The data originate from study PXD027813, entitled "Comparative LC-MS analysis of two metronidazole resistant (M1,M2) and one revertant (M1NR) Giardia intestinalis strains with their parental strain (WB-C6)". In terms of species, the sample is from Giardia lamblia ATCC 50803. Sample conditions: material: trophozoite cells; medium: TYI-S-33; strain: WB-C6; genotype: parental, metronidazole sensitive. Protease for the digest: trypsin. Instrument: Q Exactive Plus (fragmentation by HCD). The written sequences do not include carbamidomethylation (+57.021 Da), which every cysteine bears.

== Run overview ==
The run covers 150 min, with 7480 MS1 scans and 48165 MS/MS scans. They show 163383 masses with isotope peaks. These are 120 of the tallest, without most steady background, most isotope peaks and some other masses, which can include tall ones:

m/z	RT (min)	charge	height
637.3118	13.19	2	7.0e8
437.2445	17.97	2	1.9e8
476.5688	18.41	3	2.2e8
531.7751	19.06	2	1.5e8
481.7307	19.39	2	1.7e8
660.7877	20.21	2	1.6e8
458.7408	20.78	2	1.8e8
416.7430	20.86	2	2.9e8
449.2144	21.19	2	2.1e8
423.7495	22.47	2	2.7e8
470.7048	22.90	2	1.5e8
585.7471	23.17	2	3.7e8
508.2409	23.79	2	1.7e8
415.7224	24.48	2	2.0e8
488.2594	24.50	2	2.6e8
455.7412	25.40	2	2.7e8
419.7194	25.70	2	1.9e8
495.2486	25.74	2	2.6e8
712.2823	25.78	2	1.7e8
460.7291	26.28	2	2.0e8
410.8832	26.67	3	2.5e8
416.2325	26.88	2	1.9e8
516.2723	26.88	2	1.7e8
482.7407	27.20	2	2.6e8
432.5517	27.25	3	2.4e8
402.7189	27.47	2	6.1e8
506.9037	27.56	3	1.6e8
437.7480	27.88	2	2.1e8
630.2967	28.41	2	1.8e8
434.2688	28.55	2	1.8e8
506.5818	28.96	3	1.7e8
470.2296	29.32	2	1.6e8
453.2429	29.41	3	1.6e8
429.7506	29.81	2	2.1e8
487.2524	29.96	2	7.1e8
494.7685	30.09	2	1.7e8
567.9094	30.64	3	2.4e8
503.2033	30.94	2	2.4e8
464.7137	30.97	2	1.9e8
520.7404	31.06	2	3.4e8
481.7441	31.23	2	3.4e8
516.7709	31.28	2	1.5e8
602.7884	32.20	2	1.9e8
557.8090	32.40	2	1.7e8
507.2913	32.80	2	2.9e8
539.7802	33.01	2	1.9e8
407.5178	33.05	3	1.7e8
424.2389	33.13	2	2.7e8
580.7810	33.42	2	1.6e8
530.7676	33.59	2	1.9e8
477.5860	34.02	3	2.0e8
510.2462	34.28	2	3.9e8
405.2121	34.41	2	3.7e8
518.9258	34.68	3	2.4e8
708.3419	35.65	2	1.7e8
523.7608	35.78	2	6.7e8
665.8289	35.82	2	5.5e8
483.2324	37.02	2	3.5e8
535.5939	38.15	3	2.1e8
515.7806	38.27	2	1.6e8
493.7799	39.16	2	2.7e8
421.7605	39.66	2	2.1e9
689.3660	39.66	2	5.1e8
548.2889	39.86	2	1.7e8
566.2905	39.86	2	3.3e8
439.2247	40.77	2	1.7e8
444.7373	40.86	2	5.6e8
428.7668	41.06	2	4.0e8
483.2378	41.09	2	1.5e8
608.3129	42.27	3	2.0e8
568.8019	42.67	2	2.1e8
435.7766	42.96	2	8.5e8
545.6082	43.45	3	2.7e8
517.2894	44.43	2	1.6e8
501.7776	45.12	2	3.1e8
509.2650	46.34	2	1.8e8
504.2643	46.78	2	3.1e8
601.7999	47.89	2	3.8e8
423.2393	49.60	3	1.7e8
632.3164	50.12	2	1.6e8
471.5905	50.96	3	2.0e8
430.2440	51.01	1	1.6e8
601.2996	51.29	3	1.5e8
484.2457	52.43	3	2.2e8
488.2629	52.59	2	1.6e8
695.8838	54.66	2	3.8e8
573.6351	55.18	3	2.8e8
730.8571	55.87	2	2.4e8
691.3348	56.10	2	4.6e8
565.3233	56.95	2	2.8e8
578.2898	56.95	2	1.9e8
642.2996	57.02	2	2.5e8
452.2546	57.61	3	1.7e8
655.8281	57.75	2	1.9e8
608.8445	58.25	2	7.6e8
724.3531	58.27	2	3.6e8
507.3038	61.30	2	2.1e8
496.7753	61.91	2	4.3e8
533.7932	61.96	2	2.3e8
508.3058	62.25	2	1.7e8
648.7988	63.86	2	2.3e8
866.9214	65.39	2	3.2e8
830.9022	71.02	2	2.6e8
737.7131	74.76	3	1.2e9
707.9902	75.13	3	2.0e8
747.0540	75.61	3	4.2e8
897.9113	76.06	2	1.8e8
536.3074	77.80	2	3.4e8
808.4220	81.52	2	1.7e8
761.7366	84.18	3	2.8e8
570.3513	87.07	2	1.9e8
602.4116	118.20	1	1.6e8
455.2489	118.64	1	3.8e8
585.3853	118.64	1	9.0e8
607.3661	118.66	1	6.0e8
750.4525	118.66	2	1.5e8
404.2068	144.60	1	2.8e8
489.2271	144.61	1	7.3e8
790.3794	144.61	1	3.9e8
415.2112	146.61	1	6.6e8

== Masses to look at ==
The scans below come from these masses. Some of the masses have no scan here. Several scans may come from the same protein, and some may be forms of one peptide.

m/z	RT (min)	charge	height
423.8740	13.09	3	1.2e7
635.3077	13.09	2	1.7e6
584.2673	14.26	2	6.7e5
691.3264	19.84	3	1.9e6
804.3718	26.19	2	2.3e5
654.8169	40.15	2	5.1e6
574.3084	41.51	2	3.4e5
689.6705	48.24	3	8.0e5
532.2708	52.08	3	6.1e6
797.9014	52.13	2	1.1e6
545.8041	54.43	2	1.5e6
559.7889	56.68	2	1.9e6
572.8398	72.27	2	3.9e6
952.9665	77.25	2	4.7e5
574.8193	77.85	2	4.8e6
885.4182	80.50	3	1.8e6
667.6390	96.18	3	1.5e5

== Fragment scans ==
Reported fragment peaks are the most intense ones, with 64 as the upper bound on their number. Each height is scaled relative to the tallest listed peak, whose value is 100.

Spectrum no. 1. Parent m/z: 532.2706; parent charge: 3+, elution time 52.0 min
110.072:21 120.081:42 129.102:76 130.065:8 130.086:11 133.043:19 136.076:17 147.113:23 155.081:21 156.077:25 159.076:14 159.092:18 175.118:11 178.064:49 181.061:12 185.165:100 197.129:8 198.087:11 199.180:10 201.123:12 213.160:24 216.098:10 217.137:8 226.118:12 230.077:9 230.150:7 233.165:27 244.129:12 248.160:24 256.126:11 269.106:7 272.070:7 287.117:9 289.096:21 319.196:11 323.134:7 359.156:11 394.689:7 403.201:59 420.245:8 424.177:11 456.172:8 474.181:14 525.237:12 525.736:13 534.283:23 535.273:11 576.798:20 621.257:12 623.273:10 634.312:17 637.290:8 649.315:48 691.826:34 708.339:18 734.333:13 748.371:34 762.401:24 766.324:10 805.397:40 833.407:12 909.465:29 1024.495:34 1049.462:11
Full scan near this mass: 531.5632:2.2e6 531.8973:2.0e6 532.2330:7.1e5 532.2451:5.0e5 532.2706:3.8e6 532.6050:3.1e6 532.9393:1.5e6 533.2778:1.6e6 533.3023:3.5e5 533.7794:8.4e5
Possible identities:
* VLDDKDFIDNTATK: 0.99
Protein: Ankyrin repeat protein 1 (GL50803_0095192, A8B3S9)
Peak labels: 185.165 -> a2, 129.102 -> y1-H2O, 649.315 -> y6, 120.081 -> imm F, 691.826 -> y12²⁺, 1024.495 -> y9, 748.371 -> y13²⁺, 909.465 -> y8, 762.401 -> y7, 213.160 -> b2, 248.160 -> y2, 534.283 -> y5, 147.113 -> y1, 576.798 -> y10²⁺, 634.312 -> y11²⁺, 474.181 -> int DDKD, 833.407 -> b7, 244.129 -> int DK, 198.087 -> int NT-H2O, 130.086 -> y1-NH3, 319.196 -> y3, 359.156 -> int DDK, 216.098 -> int NT, 230.077 -> int DN, 420.245 -> y4, 230.150 -> y2-H2O

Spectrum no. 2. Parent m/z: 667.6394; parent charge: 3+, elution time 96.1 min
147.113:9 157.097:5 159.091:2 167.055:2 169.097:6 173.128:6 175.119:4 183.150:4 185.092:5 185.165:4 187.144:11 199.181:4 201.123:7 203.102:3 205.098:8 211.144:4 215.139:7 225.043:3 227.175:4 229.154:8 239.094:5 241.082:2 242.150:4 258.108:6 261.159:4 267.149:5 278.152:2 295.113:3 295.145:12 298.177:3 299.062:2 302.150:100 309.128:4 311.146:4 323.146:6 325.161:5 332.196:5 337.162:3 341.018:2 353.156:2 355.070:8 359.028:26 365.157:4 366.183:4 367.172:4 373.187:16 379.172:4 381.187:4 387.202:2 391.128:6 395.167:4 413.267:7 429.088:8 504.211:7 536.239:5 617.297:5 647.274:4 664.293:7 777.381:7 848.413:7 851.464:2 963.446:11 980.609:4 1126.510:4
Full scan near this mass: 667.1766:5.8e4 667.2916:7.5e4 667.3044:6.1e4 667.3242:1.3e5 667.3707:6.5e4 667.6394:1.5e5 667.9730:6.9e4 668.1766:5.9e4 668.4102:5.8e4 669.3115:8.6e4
Possible identities:
* TECLLQEYDALQEEMK selected as M+1: 0.99
Protein: Ankyrin repeat protein 1 (GL50803_006081, A8BR70)
Peak labels: 963.446 -> y8, 147.113 -> y1, 848.413 -> y7, 777.381 -> y6, 504.211 -> b4, 664.293 -> y5, 391.128 -> b3, 536.239 -> y4, 617.297 -> b5, 647.274 -> y5-NH3, 1126.510 -> y9, 203.102 -> a2, 278.152 -> y2

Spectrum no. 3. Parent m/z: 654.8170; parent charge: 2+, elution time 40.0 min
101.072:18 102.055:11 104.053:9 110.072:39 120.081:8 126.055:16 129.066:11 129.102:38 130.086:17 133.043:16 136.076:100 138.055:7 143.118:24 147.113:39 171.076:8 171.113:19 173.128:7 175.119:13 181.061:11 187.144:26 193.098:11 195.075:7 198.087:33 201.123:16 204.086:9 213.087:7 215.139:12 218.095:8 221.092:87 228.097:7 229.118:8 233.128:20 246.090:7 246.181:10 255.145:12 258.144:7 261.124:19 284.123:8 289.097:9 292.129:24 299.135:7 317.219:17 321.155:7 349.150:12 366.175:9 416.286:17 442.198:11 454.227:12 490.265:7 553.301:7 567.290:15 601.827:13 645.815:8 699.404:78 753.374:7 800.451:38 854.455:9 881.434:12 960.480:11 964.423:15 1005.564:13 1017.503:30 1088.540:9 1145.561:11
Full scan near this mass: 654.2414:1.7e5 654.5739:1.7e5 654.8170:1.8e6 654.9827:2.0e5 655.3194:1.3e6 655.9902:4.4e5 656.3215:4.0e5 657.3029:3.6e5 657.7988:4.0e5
Possible identities:
* YGAGCTPADVAVK: 0.99
Protein: Ankyrin repeat protein 1 (GL50803_0095192, A8B3S9)
Peak labels: 136.076 -> imm Y, 221.092 -> b2, 699.404 -> y7, 147.113 -> y1, 800.451 -> y8, 129.102 -> y1-H2O, 1017.503 -> y10, 143.118 -> int VA-CO, 292.129 -> b3, 171.113 -> int VA, 101.072 -> int GA-CO, 130.086 -> y1-NH3, 416.286 -> y4, 317.219 -> y3, 133.043 -> imm C(cam), 454.227 -> int PADVA, 349.150 -> b4, 129.066 -> int GA, 960.480 -> y9, 193.098 -> a2, 1145.561 -> y12, 246.181 -> y2, 1088.540 -> y11, 289.097 -> int AGC, 645.815 -> p-H2O²⁺, 284.123 -> int PAD, 553.301 -> int PADVAV, 321.155 -> a4

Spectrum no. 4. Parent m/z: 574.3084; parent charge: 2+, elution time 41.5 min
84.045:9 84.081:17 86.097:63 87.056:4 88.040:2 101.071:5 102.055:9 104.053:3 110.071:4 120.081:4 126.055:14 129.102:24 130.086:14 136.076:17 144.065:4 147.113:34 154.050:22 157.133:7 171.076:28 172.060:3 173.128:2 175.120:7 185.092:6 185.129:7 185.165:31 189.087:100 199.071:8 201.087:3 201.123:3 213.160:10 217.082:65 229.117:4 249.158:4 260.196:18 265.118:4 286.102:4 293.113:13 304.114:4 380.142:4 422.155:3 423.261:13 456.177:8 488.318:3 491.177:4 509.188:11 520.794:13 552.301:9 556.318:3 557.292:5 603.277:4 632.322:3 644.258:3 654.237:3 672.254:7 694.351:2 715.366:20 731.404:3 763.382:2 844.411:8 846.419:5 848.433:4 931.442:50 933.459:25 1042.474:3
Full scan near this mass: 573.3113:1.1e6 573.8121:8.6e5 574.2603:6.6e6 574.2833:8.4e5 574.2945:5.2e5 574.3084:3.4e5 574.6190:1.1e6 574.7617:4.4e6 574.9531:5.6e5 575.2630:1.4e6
Possible identities:
* LVSDNEVLTR selected as M+2: 0.45
Protein: Ankyrin repeat protein 1 (GL50803_006081, A8BR70), if the peptide is right
Peak labels: 86.097 -> imm L/I, 185.165 -> a2, 933.459 -> y8, 213.160 -> b2, 102.055 -> imm E, 84.045 -> imm E-H2O, 175.120 -> y1, 846.419 -> y7, 87.056 -> imm N, 731.404 -> y6, 488.318 -> y4, 88.040 -> imm D

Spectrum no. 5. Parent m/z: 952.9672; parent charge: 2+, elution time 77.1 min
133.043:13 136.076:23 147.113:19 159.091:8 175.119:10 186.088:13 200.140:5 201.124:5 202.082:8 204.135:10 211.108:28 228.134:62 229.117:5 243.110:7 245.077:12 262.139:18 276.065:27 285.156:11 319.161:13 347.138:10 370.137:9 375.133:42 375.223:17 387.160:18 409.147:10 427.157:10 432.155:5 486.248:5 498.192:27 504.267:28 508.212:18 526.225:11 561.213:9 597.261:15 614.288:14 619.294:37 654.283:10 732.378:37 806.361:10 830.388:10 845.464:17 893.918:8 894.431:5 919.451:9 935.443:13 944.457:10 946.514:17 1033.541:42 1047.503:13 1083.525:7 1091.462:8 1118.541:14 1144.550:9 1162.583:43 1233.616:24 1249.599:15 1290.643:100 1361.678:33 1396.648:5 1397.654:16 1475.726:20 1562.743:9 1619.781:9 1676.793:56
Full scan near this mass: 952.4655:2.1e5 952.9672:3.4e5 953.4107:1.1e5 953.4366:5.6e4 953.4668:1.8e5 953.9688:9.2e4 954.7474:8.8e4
Possible identities:
* VQGGSNAGAESTLLDELDK selected as M+1: 0.99
Protein: Ankyrin repeat protein 1 (GL50803_006081, A8BR70)
Peak labels: 1290.643 -> y12, 228.134 -> b2, 1676.793 -> y17, 1162.583 -> y10, 1033.541 -> y9, 619.294 -> y5, 732.378 -> y6, 1361.678 -> y13, 211.108 -> b2-NH3, 504.267 -> y4, 1233.616 -> y11, 1475.726 -> y14, 147.113 -> y1, 262.139 -> y2, 375.223 -> y3, 946.514 -> y8, 845.464 -> y7, 597.261 -> b7-NH3, 614.288 -> b7, 186.088 -> int QG, 245.077 -> int DE, 526.225 -> b6-NH3, 285.156 -> b3, 830.388 -> y17-NH3²⁺, 654.283 -> b8-NH3, 1562.743 -> y15, 1619.781 -> y16, 893.918 -> y18-H2O²⁺, 202.082 -> int SN, 243.110 -> int QGG, 201.124 -> int LD-CO, 229.117 -> int LD, 200.140 -> a2

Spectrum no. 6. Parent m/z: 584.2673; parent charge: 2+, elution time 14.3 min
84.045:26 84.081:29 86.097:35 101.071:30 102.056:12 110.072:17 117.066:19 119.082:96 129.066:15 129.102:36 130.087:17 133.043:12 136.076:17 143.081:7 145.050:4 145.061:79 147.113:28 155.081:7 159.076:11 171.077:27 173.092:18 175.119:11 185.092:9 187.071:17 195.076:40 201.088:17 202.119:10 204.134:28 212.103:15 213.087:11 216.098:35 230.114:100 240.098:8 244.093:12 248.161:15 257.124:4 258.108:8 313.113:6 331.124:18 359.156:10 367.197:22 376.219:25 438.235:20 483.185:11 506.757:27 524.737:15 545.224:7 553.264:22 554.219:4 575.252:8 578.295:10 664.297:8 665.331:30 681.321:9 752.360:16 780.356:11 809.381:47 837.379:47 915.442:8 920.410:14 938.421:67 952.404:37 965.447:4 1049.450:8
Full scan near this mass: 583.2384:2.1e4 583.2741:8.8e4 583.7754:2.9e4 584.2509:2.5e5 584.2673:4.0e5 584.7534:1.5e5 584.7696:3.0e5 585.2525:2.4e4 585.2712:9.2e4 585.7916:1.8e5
Possible identities:
* TQEGAQDAYGK: 0.99
Protein: Ankyrin repeat protein 1 (GL50803_006081, A8BR70)
Peak labels: 230.114 -> b2, 938.421 -> y9, 809.381 -> y8, 129.102 -> y1-H2O, 101.071 -> imm Q, 84.081 -> imm K-NH3, 147.113 -> y1, 204.134 -> y2, 84.045 -> imm E-H2O, 367.197 -> y3, 553.264 -> y5, 438.235 -> y4, 130.087 -> y1-NH3, 136.076 -> imm Y, 752.360 -> y7, 524.737 -> y10-H2O²⁺, 212.103 -> b2-H2O, 920.410 -> y9-H2O, 102.056 -> imm E, 213.087 -> b2-NH3, 202.119 -> a2, 359.156 -> b3, 681.321 -> y6, 258.108 -> int EGA, 240.098 -> int EGA-H2O, 1049.450 -> y10-NH3, 664.297 -> y6-NH3, 257.124 -> int GAQ
Apparently also in the isolation window: SGADGDSAMGATK (2+, m/z 584.25): 145.061 -> b2, 216.098 -> b3, 248.161 -> y2, 331.124 -> b4, 376.219 -> y4, 578.295 -> y6, 665.331 -> y7, 780.356 -> y8, 837.379 -> y9, 952.404 -> y10

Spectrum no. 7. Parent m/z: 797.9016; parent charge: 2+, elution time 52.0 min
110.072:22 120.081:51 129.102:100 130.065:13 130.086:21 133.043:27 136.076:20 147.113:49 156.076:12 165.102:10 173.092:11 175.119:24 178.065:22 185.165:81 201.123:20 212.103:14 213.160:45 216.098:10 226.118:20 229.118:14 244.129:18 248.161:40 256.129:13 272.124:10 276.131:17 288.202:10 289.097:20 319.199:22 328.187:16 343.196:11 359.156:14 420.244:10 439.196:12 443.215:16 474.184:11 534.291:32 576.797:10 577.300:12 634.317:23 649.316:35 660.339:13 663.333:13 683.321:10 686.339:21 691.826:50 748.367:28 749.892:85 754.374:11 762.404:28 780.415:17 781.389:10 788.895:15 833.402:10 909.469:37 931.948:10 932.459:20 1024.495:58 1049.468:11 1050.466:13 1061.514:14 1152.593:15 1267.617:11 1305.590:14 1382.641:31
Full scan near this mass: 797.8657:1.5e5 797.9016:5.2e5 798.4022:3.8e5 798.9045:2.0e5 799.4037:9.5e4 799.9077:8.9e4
The same neutral mass as scan 1, in a different charge state and at about the same time. Recurring here: that scan's y6, y7, y8, y9, y10²⁺, y11²⁺, y12²⁺ and y13²⁺.
Possible identities:
* VLDDKDFIDNTATK: 0.99
Protein: Ankyrin repeat protein 1 (GL50803_0095192, A8B3S9)
Peak labels: 129.102 -> y1-H2O, 185.165 -> a2, 1024.495 -> y9, 120.081 -> imm F, 691.826 -> y12²⁺, 147.113 -> y1, 213.160 -> b2, 248.161 -> y2, 909.469 -> y8, 649.316 -> y6, 534.291 -> y5, 1382.641 -> y12, 748.367 -> y13²⁺, 762.404 -> y7, 634.317 -> y11²⁺, 319.199 -> y3, 130.086 -> y1-NH3, 686.339 -> b6, 201.123 -> int LD-CO, 244.129 -> int DK, 443.215 -> b4, 328.187 -> b3, 1152.593 -> y10, 788.895 -> p-H2O²⁺, 359.156 -> int DDK, 229.118 -> int LD, 1061.514 -> b9, 577.300 -> y10²⁺ M+1, 173.092 -> int TA, 1267.617 -> y11, 474.184 -> int DDKD, 420.244 -> y4, 833.402 -> b7, 576.797 -> y10²⁺, 216.098 -> int NT, 683.321 -> y12-NH3²⁺

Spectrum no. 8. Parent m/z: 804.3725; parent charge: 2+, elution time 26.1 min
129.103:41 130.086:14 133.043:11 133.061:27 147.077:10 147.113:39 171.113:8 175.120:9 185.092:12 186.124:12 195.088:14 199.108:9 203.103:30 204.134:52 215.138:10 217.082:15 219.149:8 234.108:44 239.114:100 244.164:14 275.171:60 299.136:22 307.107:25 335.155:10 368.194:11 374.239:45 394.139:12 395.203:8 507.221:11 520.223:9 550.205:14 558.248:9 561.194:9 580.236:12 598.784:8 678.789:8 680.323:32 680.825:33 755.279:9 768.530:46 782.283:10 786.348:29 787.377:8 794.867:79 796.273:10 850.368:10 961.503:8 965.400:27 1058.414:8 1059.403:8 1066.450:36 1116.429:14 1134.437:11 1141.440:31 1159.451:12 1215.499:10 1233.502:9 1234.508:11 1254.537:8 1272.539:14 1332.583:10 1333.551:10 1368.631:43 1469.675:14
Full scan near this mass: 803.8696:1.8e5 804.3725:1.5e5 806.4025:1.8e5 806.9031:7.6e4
Possible identities:
* HTYDETDNGTVVAGK selected as M+1: 0.99
Protein: Ankyrin repeat protein 1 (GL50803_006081, A8BR70)
Peak labels: 239.114 -> b2, 794.867 -> p-H2O²⁺, 275.171 -> y3, 204.134 -> y2, 374.239 -> y4, 1368.631 -> y13, 129.103 -> y1-H2O, 147.113 -> y1, 1469.675 -> y14, 1116.429 -> b10-H2O, 130.086 -> y1-NH3, 186.124 -> y2-H2O, 1134.437 -> b10, 1234.508 -> b11 M+1, 1215.499 -> b11-H2O, 1332.583 -> b12, 1233.502 -> b11, 961.503 -> y10

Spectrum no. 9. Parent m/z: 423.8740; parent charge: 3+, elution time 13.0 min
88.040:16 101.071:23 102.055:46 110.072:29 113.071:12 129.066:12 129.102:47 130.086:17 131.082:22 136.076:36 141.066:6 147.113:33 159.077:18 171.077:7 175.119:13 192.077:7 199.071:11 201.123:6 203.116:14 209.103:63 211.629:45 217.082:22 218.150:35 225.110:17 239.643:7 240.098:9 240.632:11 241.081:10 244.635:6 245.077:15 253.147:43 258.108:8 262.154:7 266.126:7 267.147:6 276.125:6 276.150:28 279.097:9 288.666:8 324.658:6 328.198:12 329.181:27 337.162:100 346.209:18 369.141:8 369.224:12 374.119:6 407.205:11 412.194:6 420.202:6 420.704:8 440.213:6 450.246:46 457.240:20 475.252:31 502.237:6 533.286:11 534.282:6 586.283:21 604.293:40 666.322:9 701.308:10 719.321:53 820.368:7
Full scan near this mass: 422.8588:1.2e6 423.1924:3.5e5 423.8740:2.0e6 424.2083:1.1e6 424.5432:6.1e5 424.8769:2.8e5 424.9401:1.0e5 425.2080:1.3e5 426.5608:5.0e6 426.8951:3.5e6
Possible identities:
* AHQLTDEEQAK: 0.99
Protein: Ankyrin repeat protein 1 (GL50803_0095192, A8B3S9)
Peak labels: 337.162 -> b3, 209.103 -> b2, 719.321 -> y6, 129.102 -> y1-H2O, 450.246 -> b4, 102.055 -> imm E, 604.293 -> y5, 218.150 -> y2, 147.113 -> y1, 475.252 -> y4, 110.072 -> imm H, 276.150 -> b5²⁺, 329.181 -> y3-NH3, 101.071 -> imm Q, 217.082 -> int TD, 586.283 -> y5-H2O, 457.240 -> y4-H2O, 346.209 -> y3, 130.086 -> y1-NH3, 88.040 -> imm D, 245.077 -> int DE, 328.198 -> y3-H2O, 533.286 -> b5-H2O, 199.071 -> int TD-H2O, 701.308 -> y6-H2O, 240.098 -> int EQ-H2O, 666.322 -> b6, 258.108 -> int EQ, 266.126 -> int HQ, 820.368 -> y7, 267.147 -> b5-H2O²⁺, 324.658 -> b6-H2O²⁺, 201.123 -> y2-NH3, 374.119 -> int DEE

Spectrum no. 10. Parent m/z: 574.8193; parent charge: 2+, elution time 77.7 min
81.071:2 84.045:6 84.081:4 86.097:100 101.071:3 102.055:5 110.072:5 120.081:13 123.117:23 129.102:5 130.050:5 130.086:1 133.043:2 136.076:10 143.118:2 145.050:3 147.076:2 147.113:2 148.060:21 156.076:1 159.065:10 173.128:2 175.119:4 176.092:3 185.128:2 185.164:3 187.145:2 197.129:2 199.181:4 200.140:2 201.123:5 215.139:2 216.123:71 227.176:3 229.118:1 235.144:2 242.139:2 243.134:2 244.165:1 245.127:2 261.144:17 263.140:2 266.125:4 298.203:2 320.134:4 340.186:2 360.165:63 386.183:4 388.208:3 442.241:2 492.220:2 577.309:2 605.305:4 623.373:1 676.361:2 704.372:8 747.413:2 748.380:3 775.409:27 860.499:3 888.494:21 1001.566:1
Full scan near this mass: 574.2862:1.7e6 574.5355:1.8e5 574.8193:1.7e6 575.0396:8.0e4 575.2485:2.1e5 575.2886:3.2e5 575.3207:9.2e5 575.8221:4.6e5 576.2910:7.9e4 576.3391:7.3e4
Possible identities:
* AGHPELVALLE: 0.99
Protein: Ankyrin repeat protein 1 (GL50803_0095192, A8B3S9)
Peak labels: 86.097 -> imm L/I, 775.409 -> b8, 888.494 -> b9, 148.060 -> y1, 261.144 -> y2, 704.372 -> b7, 84.045 -> imm E-H2O, 110.072 -> imm H, 102.055 -> imm E, 130.050 -> y1-H2O, 605.305 -> b6, 199.181 -> int LL-CO, 266.125 -> b3, 860.499 -> a9, 388.208 -> b8²⁺, 101.071 -> a2, 227.176 -> int LL, 747.413 -> a8, 185.128 -> int AL, 577.309 -> a6, 243.134 -> y2-H2O, 492.220 -> b5, 340.186 -> int PEL, 623.373 -> int PELVAL

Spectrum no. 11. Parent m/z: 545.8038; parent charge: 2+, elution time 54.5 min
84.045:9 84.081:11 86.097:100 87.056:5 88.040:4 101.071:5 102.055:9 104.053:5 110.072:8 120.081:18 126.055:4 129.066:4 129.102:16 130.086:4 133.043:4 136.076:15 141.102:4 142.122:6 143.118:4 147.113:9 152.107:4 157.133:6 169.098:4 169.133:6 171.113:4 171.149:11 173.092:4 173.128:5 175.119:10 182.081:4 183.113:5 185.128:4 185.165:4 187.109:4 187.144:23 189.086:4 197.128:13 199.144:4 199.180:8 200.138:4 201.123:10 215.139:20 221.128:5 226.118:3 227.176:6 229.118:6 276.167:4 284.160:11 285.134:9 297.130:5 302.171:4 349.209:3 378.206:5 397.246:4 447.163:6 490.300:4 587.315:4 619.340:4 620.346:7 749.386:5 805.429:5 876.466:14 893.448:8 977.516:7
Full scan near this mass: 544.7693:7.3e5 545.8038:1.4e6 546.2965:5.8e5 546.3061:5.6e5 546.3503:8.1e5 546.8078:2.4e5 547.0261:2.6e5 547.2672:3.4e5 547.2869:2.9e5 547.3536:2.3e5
Possible identities:
* LTADLDLTTK: 0.99
Protein: Ankyrin repeat protein 1 (GL50803_006081, A8BR70)
Peak labels: 86.097 -> imm L/I, 187.144 -> a2, 215.139 -> b2, 129.102 -> y1-H2O, 876.466 -> y8, 197.128 -> b2-H2O, 84.081 -> imm K-NH3, 147.113 -> y1, 977.516 -> y9, 805.429 -> y7, 130.086 -> y1-NH3, 88.040 -> imm D, 349.209 -> y3

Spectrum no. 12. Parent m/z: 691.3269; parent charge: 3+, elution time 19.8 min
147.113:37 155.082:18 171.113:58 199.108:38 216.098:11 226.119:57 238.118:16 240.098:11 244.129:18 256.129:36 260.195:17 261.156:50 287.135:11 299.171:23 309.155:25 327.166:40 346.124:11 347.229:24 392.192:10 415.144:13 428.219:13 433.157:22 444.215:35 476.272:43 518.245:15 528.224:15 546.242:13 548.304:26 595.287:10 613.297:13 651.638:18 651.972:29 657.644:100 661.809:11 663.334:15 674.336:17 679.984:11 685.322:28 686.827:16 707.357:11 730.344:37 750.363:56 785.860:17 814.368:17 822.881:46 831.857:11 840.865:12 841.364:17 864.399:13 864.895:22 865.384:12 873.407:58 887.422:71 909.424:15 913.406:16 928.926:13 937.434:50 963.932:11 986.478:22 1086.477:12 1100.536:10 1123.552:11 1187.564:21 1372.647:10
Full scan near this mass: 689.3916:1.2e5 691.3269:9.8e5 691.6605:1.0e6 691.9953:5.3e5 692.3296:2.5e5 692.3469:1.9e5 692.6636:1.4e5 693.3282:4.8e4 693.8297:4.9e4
Possible identities:
* TPGATGQSGQSNVHSDSSLNK: 0.99
Protein: Ankyrin repeat protein 1 (GL50803_006081, A8BR70)
Peak labels: 657.644 -> y20³⁺, 887.422 -> y8, 171.113 -> a2, 873.407 -> y17²⁺, 226.119 -> int PGA, 750.363 -> y7, 261.156 -> y2, 937.434 -> y19²⁺, 822.881 -> y16²⁺, 327.166 -> b4, 199.108 -> b2, 147.113 -> y1, 730.344 -> y14²⁺, 256.129 -> b3, 444.215 -> y8²⁺, 685.322 -> p-H2O³⁺, 548.304 -> y5, 309.155 -> b4-H2O, 299.171 -> a4, 864.895 -> y17-NH3²⁺, 1187.564 -> y11, 244.129 -> y2-NH3, 155.082 -> int PG, 841.364 -> b18-NH3²⁺, 785.860 -> y15-NH3²⁺, 814.368 -> y16-NH3²⁺, 238.118 -> b3-H2O, 686.827 -> y13²⁺, 663.334 -> y6, 428.219 -> b5, 928.926 -> y19-NH3²⁺, 613.297 -> b7, 864.399 -> y17-H2O²⁺, 1086.477 -> b12, 840.865 -> b18-H2O²⁺, 216.098 -> int QS, 287.135 -> int TGQ, 661.809 -> b14²⁺, 595.287 -> b7-H2O, 1372.647 -> y13, 1100.536 -> y10

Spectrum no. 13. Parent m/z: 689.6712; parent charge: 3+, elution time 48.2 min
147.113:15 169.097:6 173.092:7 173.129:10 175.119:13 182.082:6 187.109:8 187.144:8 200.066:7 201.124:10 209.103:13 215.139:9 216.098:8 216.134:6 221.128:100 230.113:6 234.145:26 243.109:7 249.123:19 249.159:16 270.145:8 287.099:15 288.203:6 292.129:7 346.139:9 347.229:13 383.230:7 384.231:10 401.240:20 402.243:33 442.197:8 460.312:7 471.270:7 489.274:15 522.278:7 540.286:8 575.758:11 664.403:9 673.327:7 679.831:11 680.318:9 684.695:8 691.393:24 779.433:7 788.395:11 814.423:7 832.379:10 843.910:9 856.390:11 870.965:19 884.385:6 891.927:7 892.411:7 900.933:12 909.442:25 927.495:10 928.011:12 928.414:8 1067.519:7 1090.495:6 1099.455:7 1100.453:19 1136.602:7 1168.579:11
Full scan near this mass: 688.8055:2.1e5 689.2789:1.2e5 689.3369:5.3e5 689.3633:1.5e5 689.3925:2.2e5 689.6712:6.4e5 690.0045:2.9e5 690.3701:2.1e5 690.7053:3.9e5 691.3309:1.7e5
Possible identities:
* TFNQNSTHTQQDGFIISK selected as M+1: 0.99
Protein: Ankyrin repeat protein 1 (GL50803_006081, A8BR70)
Peak labels: 221.128 -> a2, 234.145 -> y2, 909.442 -> y16²⁺, 249.123 -> b2, 147.113 -> y1, 347.229 -> y3, 900.933 -> y16-NH3²⁺, 788.395 -> y14²⁺, 346.139 -> b3-NH3, 843.910 -> y15-NH3²⁺, 664.403 -> y6, 1136.602 -> y10, 779.433 -> y7, 460.312 -> y4, 216.134 -> y2-H2O

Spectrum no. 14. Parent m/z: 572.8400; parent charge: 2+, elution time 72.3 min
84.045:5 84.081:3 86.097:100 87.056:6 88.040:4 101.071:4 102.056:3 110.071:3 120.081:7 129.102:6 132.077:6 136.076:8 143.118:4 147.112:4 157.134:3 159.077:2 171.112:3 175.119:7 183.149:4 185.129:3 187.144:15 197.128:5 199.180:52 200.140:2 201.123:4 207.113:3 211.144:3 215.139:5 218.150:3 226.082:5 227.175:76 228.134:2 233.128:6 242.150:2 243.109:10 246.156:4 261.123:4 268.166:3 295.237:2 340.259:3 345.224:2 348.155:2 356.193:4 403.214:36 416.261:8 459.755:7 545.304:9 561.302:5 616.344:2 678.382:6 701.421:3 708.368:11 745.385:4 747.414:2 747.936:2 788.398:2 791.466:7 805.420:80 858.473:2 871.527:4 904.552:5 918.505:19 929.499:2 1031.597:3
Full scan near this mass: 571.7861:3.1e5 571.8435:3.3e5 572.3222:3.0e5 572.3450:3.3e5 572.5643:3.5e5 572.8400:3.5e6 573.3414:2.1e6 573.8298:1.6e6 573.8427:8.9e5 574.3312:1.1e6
Possible identities:
* ILLPYEAGIR: 0.98
Protein: Ankyrin repeat protein 1 (GL50803_0095192, A8B3S9)
Peak labels: 86.097 -> imm L/I, 805.420 -> y7, 227.175 -> b2, 199.180 -> a2, 403.214 -> y7²⁺, 918.505 -> y8, 708.368 -> y6, 545.304 -> y5, 416.261 -> y4, 136.076 -> imm Y, 175.119 -> y1, 459.755 -> y8²⁺, 233.128 -> int PY-CO, 84.045 -> imm E-H2O, 183.149 -> int LP-CO, 143.118 -> int GI-CO, 261.123 -> int PY, 171.112 -> int GI, 1031.597 -> y9, 340.259 -> b3, 211.144 -> int LP, 102.056 -> imm E, 345.224 -> y3, 242.150 -> int AGI, 788.398 -> y7-NH3

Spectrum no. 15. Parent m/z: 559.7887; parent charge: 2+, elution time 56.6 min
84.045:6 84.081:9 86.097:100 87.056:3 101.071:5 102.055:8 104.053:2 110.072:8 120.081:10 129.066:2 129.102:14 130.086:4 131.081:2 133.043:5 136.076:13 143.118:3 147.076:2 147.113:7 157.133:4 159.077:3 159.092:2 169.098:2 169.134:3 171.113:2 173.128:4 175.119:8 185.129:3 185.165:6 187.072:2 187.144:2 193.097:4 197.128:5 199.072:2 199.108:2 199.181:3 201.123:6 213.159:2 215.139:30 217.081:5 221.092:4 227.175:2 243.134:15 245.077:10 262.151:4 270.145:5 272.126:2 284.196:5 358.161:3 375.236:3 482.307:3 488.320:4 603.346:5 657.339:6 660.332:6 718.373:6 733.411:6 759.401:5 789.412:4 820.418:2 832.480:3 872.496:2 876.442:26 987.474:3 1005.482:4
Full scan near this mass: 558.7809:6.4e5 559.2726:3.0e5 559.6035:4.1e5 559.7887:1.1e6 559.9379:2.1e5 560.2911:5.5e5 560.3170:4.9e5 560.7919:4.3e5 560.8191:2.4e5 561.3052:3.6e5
Possible identities:
* LESADDLLSR: 0.99
Protein: Ankyrin repeat protein 1 (GL50803_006081, A8BR70)
Peak labels: 86.097 -> imm L/I, 215.139 -> a2, 876.442 -> y8, 243.134 -> b2, 175.119 -> y1, 102.055 -> imm E, 201.123 -> int LS, 84.045 -> imm E-H2O, 718.373 -> y6, 217.081 -> int ES, 603.346 -> y5, 488.320 -> y4, 789.412 -> y7, 1005.482 -> y9, 262.151 -> y2, 173.128 -> int LS-CO, 199.181 -> int LL-CO, 159.077 -> int SA, 375.236 -> y3, 987.474 -> y9-H2O, 227.175 -> int LL, 199.072 -> int ES-H2O, 187.072 -> int AD, 131.081 -> int SA-CO

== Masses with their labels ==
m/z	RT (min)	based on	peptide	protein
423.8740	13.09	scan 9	AHQLTDEEQAK	Ankyrin repeat protein 1 (A8B3S9)
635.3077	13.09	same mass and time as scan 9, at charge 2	AHQLTDEEQAK	Ankyrin repeat protein 1 (A8B3S9)
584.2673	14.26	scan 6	TQEGAQDAYGK	Ankyrin repeat protein 1 (A8BR70)
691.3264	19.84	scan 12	TPGATGQSGQSNVHSDSSLNK	Ankyrin repeat protein 1 (A8BR70)
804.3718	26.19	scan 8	HTYDETDNGTVVAGK selected as M+1	Ankyrin repeat protein 1 (A8BR70)
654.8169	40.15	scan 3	YGAGCTPADVAVK	Ankyrin repeat protein 1 (A8B3S9)
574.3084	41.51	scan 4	LVSDNEVLTR selected as M+2 (only a guess)	Ankyrin repeat protein 1 (A8BR70), if the peptide is right
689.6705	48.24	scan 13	TFNQNSTHTQQDGFIISK selected as M+1	Ankyrin repeat protein 1 (A8BR70)
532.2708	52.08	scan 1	VLDDKDFIDNTATK	Ankyrin repeat protein 1 (A8B3S9)
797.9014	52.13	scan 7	VLDDKDFIDNTATK	Ankyrin repeat protein 1 (A8B3S9)
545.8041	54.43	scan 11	LTADLDLTTK	Ankyrin repeat protein 1 (A8BR70)
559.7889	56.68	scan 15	LESADDLLSR	Ankyrin repeat protein 1 (A8BR70)
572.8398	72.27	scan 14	ILLPYEAGIR	Ankyrin repeat protein 1 (A8B3S9)
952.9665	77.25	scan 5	VQGGSNAGAESTLLDELDK selected as M+1	Ankyrin repeat protein 1 (A8BR70)
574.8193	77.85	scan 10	AGHPELVALLE	Ankyrin repeat protein 1 (A8B3S9)
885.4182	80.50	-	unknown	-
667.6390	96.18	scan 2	TECLLQEYDALQEEMK selected as M+1	Ankyrin repeat protein 1 (A8BR70)

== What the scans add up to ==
- Scans 1, 3, 7, 9, 10 and 14: 5 peptides of Ankyrin repeat protein 1 (GL50803_0095192, A8B3S9). These scans cover residues 859-869, 910-933 and 1123-1146 of its 1146 residues.
- Scans 2, 5, 6, 8, 11, 12, 13 and 15: 8 peptides of Ankyrin repeat protein 1 (GL50803_006081, A8BR70). These scans cover residues 199-209, 238-252, 801-818, 838-858, 881-899, 942-951, 1072-1087 and 1178-1187 of its 1191 residues. Scan 4 may belong here too.